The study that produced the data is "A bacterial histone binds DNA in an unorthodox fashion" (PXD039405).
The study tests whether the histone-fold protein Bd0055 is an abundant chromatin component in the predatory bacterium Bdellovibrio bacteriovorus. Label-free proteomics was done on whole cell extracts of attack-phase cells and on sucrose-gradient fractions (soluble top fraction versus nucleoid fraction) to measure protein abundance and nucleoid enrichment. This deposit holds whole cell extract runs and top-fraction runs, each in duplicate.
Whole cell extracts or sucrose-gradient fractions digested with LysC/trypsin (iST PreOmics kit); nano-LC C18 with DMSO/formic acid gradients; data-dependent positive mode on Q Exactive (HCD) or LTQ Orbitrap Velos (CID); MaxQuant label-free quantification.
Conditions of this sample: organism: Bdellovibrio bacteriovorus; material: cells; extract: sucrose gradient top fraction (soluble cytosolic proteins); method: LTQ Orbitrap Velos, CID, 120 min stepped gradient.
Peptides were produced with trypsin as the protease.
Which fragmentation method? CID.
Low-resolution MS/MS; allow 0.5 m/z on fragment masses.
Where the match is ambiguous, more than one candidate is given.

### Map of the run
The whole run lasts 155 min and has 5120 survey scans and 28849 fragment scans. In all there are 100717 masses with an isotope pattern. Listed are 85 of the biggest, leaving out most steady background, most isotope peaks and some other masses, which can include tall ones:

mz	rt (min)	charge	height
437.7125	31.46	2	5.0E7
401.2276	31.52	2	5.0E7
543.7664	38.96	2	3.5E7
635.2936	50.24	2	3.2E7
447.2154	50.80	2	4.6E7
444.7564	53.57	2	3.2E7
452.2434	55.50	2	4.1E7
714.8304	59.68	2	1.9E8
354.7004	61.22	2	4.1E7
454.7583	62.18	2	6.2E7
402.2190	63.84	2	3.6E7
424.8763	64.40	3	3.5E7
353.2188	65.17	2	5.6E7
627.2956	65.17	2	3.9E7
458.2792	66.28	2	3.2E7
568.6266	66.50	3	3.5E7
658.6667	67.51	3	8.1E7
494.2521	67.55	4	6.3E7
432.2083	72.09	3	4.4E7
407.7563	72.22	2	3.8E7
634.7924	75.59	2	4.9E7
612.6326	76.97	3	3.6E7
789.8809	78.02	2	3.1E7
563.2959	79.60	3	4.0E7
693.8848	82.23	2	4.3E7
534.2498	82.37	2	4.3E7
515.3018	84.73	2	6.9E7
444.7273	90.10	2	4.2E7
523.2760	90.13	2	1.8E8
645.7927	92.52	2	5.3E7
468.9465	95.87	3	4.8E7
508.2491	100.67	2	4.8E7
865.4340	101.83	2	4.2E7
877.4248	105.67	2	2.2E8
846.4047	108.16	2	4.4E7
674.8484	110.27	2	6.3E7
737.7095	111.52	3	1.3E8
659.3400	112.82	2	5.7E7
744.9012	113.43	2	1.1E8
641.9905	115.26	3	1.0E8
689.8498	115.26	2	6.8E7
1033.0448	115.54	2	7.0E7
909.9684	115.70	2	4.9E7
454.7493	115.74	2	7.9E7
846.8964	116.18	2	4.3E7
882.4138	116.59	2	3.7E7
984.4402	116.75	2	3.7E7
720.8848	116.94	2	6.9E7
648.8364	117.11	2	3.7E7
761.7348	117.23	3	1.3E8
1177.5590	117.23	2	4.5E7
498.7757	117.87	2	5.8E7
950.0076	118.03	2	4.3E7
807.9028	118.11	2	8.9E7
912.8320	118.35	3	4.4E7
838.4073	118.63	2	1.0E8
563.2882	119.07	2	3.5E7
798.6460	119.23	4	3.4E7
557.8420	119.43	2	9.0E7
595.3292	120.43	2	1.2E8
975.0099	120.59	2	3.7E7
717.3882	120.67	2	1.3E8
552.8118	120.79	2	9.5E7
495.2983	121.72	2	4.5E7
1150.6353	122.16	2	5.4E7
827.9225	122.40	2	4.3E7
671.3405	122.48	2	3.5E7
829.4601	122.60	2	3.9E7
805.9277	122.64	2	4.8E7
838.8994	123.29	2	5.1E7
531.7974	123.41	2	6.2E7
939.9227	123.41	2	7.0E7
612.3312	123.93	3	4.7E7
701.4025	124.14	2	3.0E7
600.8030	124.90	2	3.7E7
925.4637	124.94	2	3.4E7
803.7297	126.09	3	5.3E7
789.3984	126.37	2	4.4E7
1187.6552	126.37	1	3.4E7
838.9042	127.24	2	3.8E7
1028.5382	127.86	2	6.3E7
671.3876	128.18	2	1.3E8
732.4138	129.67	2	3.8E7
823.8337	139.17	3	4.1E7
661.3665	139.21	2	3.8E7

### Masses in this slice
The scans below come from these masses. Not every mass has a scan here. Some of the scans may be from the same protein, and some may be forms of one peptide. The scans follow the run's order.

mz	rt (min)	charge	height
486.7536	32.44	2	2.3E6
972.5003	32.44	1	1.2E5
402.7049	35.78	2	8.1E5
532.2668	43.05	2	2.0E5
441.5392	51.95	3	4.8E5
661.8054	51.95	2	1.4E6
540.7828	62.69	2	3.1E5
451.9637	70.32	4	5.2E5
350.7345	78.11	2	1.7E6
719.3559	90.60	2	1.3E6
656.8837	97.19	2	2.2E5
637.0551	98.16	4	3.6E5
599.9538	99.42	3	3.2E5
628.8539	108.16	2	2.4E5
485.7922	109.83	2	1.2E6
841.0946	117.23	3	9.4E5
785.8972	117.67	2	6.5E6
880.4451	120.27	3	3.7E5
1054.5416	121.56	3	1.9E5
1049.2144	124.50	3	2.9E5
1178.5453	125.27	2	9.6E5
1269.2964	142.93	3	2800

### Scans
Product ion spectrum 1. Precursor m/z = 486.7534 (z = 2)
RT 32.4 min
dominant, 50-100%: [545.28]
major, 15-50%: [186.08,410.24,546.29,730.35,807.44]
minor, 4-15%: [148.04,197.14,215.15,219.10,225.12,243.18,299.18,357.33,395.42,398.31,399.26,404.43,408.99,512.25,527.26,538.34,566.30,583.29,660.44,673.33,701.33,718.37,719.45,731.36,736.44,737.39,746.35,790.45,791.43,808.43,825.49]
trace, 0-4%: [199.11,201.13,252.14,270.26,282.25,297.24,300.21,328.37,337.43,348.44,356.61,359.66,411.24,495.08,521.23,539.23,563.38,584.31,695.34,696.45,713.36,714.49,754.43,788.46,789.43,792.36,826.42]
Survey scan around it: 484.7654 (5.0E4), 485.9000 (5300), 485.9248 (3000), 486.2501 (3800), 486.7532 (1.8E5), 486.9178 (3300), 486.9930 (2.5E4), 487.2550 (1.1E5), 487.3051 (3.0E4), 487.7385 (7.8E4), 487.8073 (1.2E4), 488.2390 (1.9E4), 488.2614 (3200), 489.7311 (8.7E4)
Peptide call: EIGQKPTAE
Confidence in the match: 0.99
Other possibilities: none found
Source protein: Transcriptional regulator, MarR family (Bd0646, Q6MQ39)
Peaks accounted for:
ion	m/z
y5	545.28
y7	730.35
b8-H2O	807.44
b4-H2O	410.24
y5 isotope	546.29
b7-H2O	736.44
y7 isotope	731.36
y2	219.10
a2	215.15
y1	148.04
b5-H2O	538.34
b2-H2O	225.12
y5-H2O	527.26
b2	243.18
y6	673.33
y7-NH3	713.36
b7	754.43
y2-H2O	201.13

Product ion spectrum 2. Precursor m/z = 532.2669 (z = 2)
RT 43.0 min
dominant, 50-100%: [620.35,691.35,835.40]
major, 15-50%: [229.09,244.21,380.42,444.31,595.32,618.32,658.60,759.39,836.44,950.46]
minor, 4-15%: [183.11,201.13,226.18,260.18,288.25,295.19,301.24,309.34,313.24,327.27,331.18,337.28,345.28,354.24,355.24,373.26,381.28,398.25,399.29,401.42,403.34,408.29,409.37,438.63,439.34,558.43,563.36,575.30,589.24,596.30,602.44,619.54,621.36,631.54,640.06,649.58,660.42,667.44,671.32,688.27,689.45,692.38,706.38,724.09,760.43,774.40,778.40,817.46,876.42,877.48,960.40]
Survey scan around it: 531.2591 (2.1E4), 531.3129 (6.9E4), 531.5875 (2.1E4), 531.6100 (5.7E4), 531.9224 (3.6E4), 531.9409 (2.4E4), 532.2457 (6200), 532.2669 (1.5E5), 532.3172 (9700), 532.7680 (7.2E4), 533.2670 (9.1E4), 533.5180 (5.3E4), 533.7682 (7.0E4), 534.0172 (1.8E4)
Peptide call: LDGSAGSSLEK
Confidence in the match: 0.99
Other possibilities: none found
Source protein: Aspartate carbamoyltransferase (pyrB, Q6MPJ8)
Peaks accounted for:
ion	m/z
y6	620.35
y9	835.40
y7	691.35
b5	444.31
b2	229.09
y10	950.46
y9 isotope	836.44
y7 isotope	692.38
y6 isotope	621.36
b4-H2O	355.24
y5	563.36
y8	778.40
a4	345.28
a2	201.13
b4	373.26
y9-H2O	817.46
y6-H2O	602.44

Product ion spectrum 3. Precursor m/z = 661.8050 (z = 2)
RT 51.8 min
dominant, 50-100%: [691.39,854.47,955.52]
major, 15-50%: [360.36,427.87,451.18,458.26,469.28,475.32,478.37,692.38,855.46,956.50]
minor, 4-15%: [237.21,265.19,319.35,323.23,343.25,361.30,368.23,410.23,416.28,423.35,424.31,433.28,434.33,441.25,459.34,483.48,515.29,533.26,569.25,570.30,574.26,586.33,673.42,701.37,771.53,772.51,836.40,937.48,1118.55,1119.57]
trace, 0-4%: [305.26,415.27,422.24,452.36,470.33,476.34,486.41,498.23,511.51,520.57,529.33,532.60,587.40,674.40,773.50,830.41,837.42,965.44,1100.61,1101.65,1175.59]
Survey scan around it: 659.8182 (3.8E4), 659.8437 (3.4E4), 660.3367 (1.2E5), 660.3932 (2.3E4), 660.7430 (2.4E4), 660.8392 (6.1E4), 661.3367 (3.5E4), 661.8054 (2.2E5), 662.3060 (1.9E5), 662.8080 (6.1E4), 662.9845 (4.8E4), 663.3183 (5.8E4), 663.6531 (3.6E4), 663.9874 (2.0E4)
Peptide call: GFYTYSEDGKR
Confidence in the match: 0.99
Other possibilities: none found
Source protein: enoyl-CoA hydratase (Bd1836, Q6MM12)
Peaks accounted for:
ion	m/z
y6	691.39
y7	854.47
y8	955.52
y8++	478.37
y7 isotope	855.46
y4-NH3	458.26
y6 isotope	692.38
y8 isotope	956.50
y3	360.36
y7++	427.87
b4	469.28
b4-H2O	451.18
y4	475.32
y9	1118.55
y5-H2O	586.33
y9 isotope	1119.57
y4-NH3 isotope	459.34
b3	368.23
y8-H2O	937.48
y3-NH3	343.25
y7-H2O	836.40
y3 isotope	361.30
y6-H2O	673.42
a4	441.25
b6-H2O	701.37
y9-H2O	1100.61
b4 isotope	470.33
b4-H2O isotope	452.36
b7-H2O	830.41
y4 isotope	476.34
y9-H2O isotope	1101.65

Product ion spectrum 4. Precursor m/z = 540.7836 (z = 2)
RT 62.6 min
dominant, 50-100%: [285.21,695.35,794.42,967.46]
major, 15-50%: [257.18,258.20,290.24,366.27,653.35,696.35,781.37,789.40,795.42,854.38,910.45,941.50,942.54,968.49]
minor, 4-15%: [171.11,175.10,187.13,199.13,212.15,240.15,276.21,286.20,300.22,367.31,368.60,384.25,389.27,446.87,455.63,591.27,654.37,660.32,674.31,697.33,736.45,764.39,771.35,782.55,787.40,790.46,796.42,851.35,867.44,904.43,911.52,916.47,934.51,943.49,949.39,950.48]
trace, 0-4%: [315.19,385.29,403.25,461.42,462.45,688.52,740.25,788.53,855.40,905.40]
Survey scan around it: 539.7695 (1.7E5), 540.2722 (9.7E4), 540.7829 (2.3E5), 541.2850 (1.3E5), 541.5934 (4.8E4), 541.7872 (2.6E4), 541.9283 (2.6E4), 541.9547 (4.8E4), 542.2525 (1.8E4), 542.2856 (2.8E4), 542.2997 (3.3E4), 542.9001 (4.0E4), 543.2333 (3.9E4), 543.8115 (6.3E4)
Peptide call: IGEQYTIEK
Confidence in the match: 0.99
Other possibilities: none found
Source protein: ABC-type organic solvent resistance transport system ATP-binding protein (Bd3412, Q6MHX2)
Peaks accounted for:
ion	m/z
y8	967.46
y5	653.35
y6	781.37
y8 isotope	968.49
y7	910.45
y3	389.27
y5 isotope	654.37
y6 isotope	782.55
y2	276.21
b3	300.22
y7 isotope	911.52
b7-H2O	787.40
y6-NH3	764.39
y8-H2O	949.39
b2	171.11
b6-H2O	674.31
b8	934.51
b5	591.27
b8-H2O	916.47
b7-H2O isotope	788.53

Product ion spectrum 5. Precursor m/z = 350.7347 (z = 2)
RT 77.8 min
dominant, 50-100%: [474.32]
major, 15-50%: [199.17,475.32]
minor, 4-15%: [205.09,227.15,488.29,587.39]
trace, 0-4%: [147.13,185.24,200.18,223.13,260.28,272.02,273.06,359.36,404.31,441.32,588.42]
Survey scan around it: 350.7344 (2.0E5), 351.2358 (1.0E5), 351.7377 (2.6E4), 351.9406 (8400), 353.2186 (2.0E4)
Peptide call: no reliable match

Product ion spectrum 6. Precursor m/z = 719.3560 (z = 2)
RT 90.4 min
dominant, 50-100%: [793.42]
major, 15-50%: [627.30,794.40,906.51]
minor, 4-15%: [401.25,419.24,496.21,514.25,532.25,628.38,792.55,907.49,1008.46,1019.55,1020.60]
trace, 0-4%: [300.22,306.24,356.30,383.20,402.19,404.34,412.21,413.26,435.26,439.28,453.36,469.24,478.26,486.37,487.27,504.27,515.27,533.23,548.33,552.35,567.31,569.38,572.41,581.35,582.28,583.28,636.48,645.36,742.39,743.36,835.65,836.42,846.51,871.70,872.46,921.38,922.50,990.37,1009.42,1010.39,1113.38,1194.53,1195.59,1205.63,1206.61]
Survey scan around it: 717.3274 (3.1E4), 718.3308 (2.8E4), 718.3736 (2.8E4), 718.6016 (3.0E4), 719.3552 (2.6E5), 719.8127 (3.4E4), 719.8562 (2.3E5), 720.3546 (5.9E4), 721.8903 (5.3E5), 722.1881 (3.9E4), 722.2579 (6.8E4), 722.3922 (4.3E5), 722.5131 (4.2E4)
Peptide call: MTGEILPEYQTR
Confidence in the match: 0.99
Other possibilities: none found
Source protein: Transcriptional regulator, MarR family (Bd0646, Q6MQ39)
Peaks accounted for:
ion	m/z
y6	793.42
y6 isotope	794.40
y7	906.51
b6-H2O	627.30
y7 isotope	907.49
b5-H2O	514.25
y8	1019.55
b5	532.25
b6-H2O isotope	628.38
b4-H2O	401.25
b4	419.24
y8 isotope	1020.60
b6	645.36
y10	1205.63
y4	567.31
a5	504.27
b5 isotope	533.23
y10 isotope	1206.61
b4-H2O isotope	402.19

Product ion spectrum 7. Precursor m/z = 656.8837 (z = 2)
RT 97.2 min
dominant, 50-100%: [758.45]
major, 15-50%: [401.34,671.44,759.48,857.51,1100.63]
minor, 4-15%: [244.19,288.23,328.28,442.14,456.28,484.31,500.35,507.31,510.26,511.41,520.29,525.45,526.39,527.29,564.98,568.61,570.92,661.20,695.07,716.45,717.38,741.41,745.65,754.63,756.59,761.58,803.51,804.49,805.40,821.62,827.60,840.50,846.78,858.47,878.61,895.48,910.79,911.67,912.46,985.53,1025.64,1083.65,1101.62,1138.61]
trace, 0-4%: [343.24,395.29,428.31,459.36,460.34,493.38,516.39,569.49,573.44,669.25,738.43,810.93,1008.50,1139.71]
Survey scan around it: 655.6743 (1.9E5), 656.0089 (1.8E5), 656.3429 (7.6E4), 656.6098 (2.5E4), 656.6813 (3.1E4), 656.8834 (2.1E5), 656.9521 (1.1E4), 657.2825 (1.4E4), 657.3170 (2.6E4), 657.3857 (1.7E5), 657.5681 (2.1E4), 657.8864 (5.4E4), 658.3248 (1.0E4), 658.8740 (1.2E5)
Peptide call: VLDQVSNGVLIR
Confidence in the match: 0.99
Other possibilities: none found
Source protein: Aspartate carbamoyltransferase (pyrB, Q6MPJ8)
Peaks accounted for:
ion	m/z
y7	758.45
y8	857.51
y10	1100.63
y3	401.34
y7 isotope	759.48
y6	671.44
b4	456.28
b9	912.46
b11	1138.61
a5	527.29
y9	985.53
y10 isotope	1101.62
y2	288.23
y8 isotope	858.47
y4	500.35
b9-NH3	895.48
y7-NH3	741.41
b3	328.28
y8-NH3	840.50
y10-NH3	1083.65
b10	1025.64
b11 isotope	1139.71
a4	428.31
b10-NH3	1008.50
b7-H2O	738.43

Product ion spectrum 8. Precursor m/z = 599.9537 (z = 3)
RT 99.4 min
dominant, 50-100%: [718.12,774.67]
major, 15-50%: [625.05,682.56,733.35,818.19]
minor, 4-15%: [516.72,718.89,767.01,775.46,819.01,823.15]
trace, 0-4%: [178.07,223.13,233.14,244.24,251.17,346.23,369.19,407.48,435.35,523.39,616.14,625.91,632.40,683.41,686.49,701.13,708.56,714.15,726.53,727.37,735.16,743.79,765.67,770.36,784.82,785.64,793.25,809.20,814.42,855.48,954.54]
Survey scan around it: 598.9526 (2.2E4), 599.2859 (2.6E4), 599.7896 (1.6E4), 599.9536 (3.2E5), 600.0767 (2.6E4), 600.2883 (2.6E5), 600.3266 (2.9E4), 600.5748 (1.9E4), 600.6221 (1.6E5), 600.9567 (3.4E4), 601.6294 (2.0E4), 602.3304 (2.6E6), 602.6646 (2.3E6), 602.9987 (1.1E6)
Peptide call: YSLADYRDQYGFTAK
Confidence in the match: 0.99
Other possibilities: none found
Source protein: Aspartate carbamoyltransferase (pyrB, Q6MPJ8)
Peaks accounted for:
ion	m/z
y13++	774.67
y12++	718.12
y10++	625.05
y14++	818.19
y11++	682.56
y13+++	516.72
y14-H2O++	809.20
b2	251.17
a2	223.13
b3-H2O	346.23
y5	523.39

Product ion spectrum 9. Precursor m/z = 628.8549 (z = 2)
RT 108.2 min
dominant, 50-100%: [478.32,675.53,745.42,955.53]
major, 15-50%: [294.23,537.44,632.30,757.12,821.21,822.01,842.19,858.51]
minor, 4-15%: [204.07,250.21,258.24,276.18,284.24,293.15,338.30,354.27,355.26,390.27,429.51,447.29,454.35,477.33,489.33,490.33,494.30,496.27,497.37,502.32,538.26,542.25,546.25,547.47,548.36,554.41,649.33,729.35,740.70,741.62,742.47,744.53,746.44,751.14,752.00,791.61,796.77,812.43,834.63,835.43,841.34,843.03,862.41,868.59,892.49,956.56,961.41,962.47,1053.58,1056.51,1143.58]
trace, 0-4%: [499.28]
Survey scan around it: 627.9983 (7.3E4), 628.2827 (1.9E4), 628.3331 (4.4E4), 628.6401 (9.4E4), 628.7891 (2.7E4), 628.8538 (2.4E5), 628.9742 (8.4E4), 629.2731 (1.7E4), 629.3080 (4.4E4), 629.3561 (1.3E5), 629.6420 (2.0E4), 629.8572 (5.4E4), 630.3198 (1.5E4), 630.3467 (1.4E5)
Peptide call: ISTPILNAGWGK
Confidence in the match: 0.99
Other possibilities: none found
Source protein: Aspartate carbamoyltransferase (pyrB, Q6MPJ8)
Peaks accounted for:
ion	m/z
y9	955.53
y7	745.42
y9++	478.32
y6	632.30
y8	858.51
b3-H2O	284.24
y10	1056.51
y7 isotope	746.44
y9 isotope	956.56
y4	447.29
y3	390.27
b5-H2O	494.30
y11	1143.58
y2	204.07
b10	1053.58

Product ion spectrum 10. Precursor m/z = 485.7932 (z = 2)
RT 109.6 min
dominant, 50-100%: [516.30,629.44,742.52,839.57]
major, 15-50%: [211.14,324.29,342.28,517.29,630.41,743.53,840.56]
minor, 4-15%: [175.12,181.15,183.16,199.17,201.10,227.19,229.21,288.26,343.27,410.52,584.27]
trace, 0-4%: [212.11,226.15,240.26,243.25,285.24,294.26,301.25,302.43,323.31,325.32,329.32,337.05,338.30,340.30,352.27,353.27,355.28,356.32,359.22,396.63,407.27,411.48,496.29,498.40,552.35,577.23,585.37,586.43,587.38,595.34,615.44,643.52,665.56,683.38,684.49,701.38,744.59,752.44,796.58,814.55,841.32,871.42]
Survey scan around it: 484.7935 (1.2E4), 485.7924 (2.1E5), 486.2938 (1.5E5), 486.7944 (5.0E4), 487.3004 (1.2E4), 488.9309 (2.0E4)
Peptide call: MPLIEVIR
Confidence in the match: 0.99
Other possibilities: none found
Source protein: enoyl-CoA hydratase (Bd1836, Q6MM12)
Peaks accounted for:
ion	m/z
y5	629.44
y4	516.30
y6	742.52
y7	839.57
b3	342.28
y5 isotope	630.41
y7 isotope	840.56
y6 isotope	743.53
y4 isotope	517.29
b3-H2O	324.29
b2-H2O	211.14
b5	584.27
y1	175.12
a2	201.10
y2	288.26
b2	229.21
b6	683.38
b5 isotope	585.37
b6 isotope	684.49

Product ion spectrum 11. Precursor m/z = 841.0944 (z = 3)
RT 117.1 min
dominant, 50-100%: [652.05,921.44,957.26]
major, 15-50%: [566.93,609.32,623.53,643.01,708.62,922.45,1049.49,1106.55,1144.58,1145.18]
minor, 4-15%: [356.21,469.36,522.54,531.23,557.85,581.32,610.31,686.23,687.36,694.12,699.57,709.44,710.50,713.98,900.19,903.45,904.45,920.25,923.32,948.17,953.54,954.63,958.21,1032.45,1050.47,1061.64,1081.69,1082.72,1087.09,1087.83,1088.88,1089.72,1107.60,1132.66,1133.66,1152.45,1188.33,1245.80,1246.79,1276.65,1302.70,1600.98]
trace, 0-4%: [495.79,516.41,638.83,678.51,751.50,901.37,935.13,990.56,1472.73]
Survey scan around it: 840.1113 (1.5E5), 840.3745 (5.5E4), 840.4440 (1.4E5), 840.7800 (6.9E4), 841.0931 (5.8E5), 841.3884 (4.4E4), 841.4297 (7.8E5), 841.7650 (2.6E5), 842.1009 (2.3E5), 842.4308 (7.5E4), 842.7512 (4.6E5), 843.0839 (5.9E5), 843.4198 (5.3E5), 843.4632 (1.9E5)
Peptide call: RGAVDQTVYAALGLGQPTNPYDSK
Confidence in the match: 0.99
Other possibilities: none found
Source protein: enoyl-CoA hydratase (Bd1836, Q6MM12)
Peaks accounted for:
ion	m/z
y8	921.44
b13++	652.05
b19++	957.26
b14++	708.62
y10	1106.55
y5	609.32
y8 isotope	922.45
b11++	566.93
y9	1049.49
b13-H2O++	643.01
b12++	623.53
b22++	1144.58
b23++	1188.33
b11	1132.66
y10 isotope	1107.60
b18++	900.19
b10	1061.64
b14-H2O++	699.57
y18++ or b19-H2O++	948.17
b12	1245.80
b10++	531.23
y8-H2O	903.45
b21++	1087.09
b13	1302.70
b12 isotope	1246.79
b16	1600.98
y12	1276.65
y9 isotope	1050.47
b11 isotope	1133.66
y9-NH3	1032.45
y12++	638.83
b9++	495.79
b9	990.56
b15	1472.73

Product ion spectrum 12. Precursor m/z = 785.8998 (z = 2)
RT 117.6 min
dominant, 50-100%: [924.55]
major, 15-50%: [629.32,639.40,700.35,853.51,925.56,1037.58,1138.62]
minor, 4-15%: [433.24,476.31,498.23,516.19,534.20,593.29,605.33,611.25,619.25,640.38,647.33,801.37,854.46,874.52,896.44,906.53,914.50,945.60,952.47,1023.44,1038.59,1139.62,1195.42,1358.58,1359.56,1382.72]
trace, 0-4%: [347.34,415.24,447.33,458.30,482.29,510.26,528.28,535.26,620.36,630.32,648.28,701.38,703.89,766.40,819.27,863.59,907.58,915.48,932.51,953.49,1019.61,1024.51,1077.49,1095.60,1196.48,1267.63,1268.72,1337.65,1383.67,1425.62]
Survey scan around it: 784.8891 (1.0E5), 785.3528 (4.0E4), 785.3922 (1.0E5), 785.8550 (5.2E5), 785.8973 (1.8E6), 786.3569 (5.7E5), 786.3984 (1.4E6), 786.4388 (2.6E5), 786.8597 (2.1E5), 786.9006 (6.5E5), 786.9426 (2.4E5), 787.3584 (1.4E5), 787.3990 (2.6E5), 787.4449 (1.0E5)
Peptide call: TSDETIATIYELSK
Confidence in the match: 0.99
Other possibilities: none found
Source protein: enoyl-CoA hydratase (Bd1836, Q6MM12)
Peaks accounted for:
ion	m/z
y8	924.55
y7	853.51
y5	639.40
y8 isotope	925.56
y9	1037.58
b6-H2O	629.32
y10	1138.62
b7-H2O	700.35
b9-H2O	914.50
y7 isotope	854.46
b6	647.33
b5	534.20
y4	476.31
y9 isotope	1038.59
y8-H2O	906.53
b5-H2O	516.19
y10 isotope	1139.62
y5 isotope	640.38
a6	619.25
b4	433.24
y12	1382.72
b8-H2O	801.37
b10-H2O	1077.49
b9	932.51
y9-H2O	1019.61
y11	1267.63
y3	347.34
b9-H2O isotope	915.48
b7-H2O isotope	701.38
b8	819.27
y12 isotope	1383.67
b4-H2O	415.24
b5 isotope	535.26
b12	1337.65
y11 isotope	1268.72
b6 isotope	648.28
b10	1095.60
y4-H2O	458.30

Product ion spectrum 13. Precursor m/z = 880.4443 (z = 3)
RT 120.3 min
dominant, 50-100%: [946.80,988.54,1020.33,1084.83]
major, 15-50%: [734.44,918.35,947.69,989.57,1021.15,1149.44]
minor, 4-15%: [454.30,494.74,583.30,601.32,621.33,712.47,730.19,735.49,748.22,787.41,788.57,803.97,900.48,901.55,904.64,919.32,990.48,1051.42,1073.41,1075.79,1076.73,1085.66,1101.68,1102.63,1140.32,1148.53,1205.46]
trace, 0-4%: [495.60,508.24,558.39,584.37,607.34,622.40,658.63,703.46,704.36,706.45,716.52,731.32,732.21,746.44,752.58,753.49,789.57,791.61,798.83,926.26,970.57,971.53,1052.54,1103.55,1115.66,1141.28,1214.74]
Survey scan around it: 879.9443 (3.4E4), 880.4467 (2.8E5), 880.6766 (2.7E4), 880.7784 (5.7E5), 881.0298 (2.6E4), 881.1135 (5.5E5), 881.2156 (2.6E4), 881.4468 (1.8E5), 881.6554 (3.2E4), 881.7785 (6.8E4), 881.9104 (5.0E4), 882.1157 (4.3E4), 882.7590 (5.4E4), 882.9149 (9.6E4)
Peptide call: ETLQEFGLPGSEHLLPGNLSGGMQK
Confidence in the match: 0.90
Other possibilities: none found
Source protein: ABC-type organic solvent resistance transport system ATP-binding protein (Bd3412, Q6MHX2)
Peaks accounted for:
ion	m/z
y19++	946.80
y20++	1020.33
y10	988.54
y21++	1084.83
y10 isotope	989.57
b8 or y18++	918.35
b7-H2O	787.41
y11	1101.68
y21-H2O++	1075.79
b5-H2O	583.30
b8-H2O	900.48
b7-H2O isotope	788.57
y11 isotope	1102.63
b4-H2O	454.30
b5	601.32
y6	607.34
y12	1214.74
y10-H2O	970.57

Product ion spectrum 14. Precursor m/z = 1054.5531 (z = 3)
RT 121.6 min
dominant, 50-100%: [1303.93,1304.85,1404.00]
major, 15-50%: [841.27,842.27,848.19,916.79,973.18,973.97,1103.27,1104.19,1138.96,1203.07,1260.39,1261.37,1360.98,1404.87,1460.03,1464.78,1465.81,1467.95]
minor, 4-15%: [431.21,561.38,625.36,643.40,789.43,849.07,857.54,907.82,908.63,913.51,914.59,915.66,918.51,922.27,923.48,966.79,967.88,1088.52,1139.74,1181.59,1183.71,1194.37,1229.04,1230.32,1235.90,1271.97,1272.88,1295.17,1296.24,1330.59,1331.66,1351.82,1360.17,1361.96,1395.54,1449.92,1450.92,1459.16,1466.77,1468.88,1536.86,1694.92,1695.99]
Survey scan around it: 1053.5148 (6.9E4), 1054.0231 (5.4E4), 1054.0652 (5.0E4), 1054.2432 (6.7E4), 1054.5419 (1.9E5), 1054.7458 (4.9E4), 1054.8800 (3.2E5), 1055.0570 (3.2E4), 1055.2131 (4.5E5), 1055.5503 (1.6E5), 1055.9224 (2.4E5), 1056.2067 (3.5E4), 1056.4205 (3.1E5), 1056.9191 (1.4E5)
Peptide call: NLQSLSDQALIM(ox)HPGPINQGIELDSDVLK
Confidence in the match: 0.90
Other possibilities: none found
Source protein: Aspartate carbamoyltransferase (pyrB, Q6MPJ8)
Peaks accounted for:
ion	m/z
y24++	1303.93
y26++	1404.00
y16++	848.19
y23++	1260.39
b18++ or y27-H2O+++	973.18
y21++	1138.96
y20++	1103.27
y27++	1467.95
y22++	1203.07
y17++ or b17++	916.79
y25++	1360.17
y12 or b12	1330.59
y16	1694.92
y16 isotope	1695.99
y8	918.51
b11	1183.71
b6-H2O	625.36
y10	1088.52
b6	643.40
y5	561.38
y7	789.43

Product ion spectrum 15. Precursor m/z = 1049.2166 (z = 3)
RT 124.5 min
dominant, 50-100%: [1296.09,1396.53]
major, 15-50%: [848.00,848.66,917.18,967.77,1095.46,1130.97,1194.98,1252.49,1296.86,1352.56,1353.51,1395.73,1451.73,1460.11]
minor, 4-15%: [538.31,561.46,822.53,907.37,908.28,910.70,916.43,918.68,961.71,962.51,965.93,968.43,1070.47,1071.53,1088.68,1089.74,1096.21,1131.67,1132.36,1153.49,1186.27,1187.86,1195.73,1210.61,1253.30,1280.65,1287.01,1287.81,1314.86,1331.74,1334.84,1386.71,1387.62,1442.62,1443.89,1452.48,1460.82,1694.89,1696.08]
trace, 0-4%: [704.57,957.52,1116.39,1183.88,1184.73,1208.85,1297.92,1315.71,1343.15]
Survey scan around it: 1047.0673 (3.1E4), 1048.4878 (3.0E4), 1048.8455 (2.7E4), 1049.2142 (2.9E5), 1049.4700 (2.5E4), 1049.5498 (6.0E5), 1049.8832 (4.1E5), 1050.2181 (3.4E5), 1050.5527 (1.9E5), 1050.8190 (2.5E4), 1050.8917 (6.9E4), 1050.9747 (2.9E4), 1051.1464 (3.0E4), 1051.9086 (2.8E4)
Against scan 14, this peptide measures about 16.01 Da lighter. Shared peaks include that scan's y5, y10, y16 and y16++. Shifted by that mass, divided by the ion's charge: scan 14's y20++ to 1095.46, y21++ to 1130.97, y22++ to 1194.98, y23++ to 1252.49, y24++ to 1296.09.
Peptide call: NLQSLSDQALIMHPGPINQGIELDSDVLK
Confidence in the match: 0.99
Other possibilities: none found
Source protein: Aspartate carbamoyltransferase (pyrB, Q6MPJ8)
Peaks accounted for:
ion	m/z
y24++	1296.09
y23++	1252.49
y20++	1095.46
y26++	1395.73
y25++	1352.56
y16++	848.00
b13	1451.73
y21++	1130.97
y22++	1194.98
y27++	1460.11
y17++	916.43
b17++ or y17-NH3++	908.28
b12	1314.86
b10	1070.47
y10	1088.68
y16	1694.89
b5-H2O	538.31
y5	561.46
b12 isotope	1315.71
b9	957.52

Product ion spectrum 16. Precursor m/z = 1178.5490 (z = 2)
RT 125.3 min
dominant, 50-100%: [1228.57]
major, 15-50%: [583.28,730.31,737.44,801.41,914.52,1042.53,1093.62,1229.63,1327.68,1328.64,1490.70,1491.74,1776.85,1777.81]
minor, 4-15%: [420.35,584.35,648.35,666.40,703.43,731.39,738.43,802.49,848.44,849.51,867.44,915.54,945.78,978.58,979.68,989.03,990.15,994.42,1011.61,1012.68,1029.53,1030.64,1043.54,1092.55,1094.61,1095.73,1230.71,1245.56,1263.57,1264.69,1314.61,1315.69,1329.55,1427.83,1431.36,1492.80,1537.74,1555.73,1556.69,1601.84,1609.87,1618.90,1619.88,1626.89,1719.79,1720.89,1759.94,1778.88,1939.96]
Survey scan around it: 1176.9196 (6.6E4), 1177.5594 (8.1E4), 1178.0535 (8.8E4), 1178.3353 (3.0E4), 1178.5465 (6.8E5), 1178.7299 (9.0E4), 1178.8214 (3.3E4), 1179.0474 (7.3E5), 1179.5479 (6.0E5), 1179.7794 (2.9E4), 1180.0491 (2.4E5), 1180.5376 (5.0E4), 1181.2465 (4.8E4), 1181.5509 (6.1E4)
Peptide call: YTDSIGTQYVADQLAM(ox)YASSR
Confidence in the match: 0.99
Other possibilities: none found
Source protein: enoyl-CoA hydratase (Bd1836, Q6MM12)
Peaks accounted for:
ion	m/z
y11	1228.57
y12	1327.68
y11 isotope	1229.63
y13	1490.70
y16	1776.85
y13 isotope	1491.74
y16 isotope	1777.81
y7	801.41
y9	1042.53
y12 isotope	1328.64
y5	583.28
y6	730.31
y8	914.52
y14	1618.90
y9 isotope	1043.54
b14	1555.73
y7 isotope	802.49
b8-H2O	848.44
b12	1314.61
b14-H2O	1537.74
y18++	989.03
y15 isotope	1720.89
y8 isotope	915.54
y14 isotope	1619.88
y4	420.35
y15	1719.79
b9	1029.53
b14 isotope	1556.69
b9-H2O	1011.61
y16-NH3	1759.94
b15-NH3	1609.87
y5 isotope	584.35
b12 isotope	1315.69
b15	1626.89
b9 isotope	1030.64
y6 isotope	731.39
y14-NH3	1601.84

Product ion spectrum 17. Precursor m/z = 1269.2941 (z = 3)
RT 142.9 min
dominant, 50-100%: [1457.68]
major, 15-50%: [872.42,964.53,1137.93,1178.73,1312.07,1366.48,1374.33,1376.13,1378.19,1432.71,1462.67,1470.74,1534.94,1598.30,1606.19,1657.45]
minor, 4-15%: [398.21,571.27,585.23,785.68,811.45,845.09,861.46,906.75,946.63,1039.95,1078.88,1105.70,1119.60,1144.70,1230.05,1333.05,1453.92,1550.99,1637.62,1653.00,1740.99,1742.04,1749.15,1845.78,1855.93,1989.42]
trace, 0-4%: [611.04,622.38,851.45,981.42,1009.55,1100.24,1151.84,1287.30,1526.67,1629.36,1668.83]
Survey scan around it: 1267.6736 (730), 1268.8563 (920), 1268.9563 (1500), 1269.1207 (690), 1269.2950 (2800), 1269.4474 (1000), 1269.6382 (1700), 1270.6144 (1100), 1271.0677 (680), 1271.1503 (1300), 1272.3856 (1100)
Peptide call: not identified

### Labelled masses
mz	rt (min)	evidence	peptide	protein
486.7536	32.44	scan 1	EIGQKPTAE	Transcriptional regulator, MarR family (Q6MQ39)
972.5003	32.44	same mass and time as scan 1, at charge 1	EIGQKPTAE	Transcriptional regulator, MarR family (Q6MQ39)
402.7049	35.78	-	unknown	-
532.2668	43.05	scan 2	LDGSAGSSLEK	pyrB
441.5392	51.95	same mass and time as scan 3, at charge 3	GFYTYSEDGKR	enoyl-CoA hydratase (Q6MM12)
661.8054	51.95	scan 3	GFYTYSEDGKR	enoyl-CoA hydratase (Q6MM12)
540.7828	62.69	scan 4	IGEQYTIEK	ABC-type organic solvent resistance transport system ATP-binding protein (Q6MHX2)
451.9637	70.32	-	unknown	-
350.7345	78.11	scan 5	unknown	-
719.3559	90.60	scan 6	MTGEILPEYQTR	Transcriptional regulator, MarR family (Q6MQ39)
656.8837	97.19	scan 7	VLDQVSNGVLIR	pyrB
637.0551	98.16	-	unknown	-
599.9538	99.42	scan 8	YSLADYRDQYGFTAK	pyrB
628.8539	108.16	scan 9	ISTPILNAGWGK	pyrB
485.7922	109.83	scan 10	MPLIEVIR	enoyl-CoA hydratase (Q6MM12)
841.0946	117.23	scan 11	RGAVDQTVYAALGLGQPTNPYDSK	enoyl-CoA hydratase (Q6MM12)
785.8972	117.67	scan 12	TSDETIATIYELSK	enoyl-CoA hydratase (Q6MM12)
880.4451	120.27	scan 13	ETLQEFGLPGSEHLLPGNLSGGMQK	ABC-type organic solvent resistance transport system ATP-binding protein (Q6MHX2)
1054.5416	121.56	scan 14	NLQSLSDQALIM(ox)HPGPINQGIELDSDVLK	pyrB
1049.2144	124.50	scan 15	NLQSLSDQALIMHPGPINQGIELDSDVLK	pyrB
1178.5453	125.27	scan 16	YTDSIGTQYVADQLAM(ox)YASSR	enoyl-CoA hydratase (Q6MM12)
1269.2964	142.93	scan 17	unknown	-

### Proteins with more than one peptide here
- Scans 1 and 6: 2 peptides of Transcriptional regulator, MarR family (Bd0646, Q6MQ39). These scans cover residues 135-146 and 175-183 of its 183 residues.
- Scans 2, 7, 8, 9, 14 and 15: 5 peptides of Aspartate carbamoyltransferase (pyrB, Q6MPJ8). These scans cover residues 74-84, 120-131, 228-271 and 277-288 of its 300 residues.
- Scans 3, 10, 11, 12 and 16: 5 peptides of enoyl-CoA hydratase (Bd1836, Q6MM12). These scans cover residues 463-470, 474-487, 591-624 and 674-694 of its 717 residues.
- Scans 4 and 13: 2 peptides of ABC-type organic solvent resistance transport system ATP-binding protein (Bd3412, Q6MHX2). These scans cover residues 127-151 and 222-230 of its 248 residues.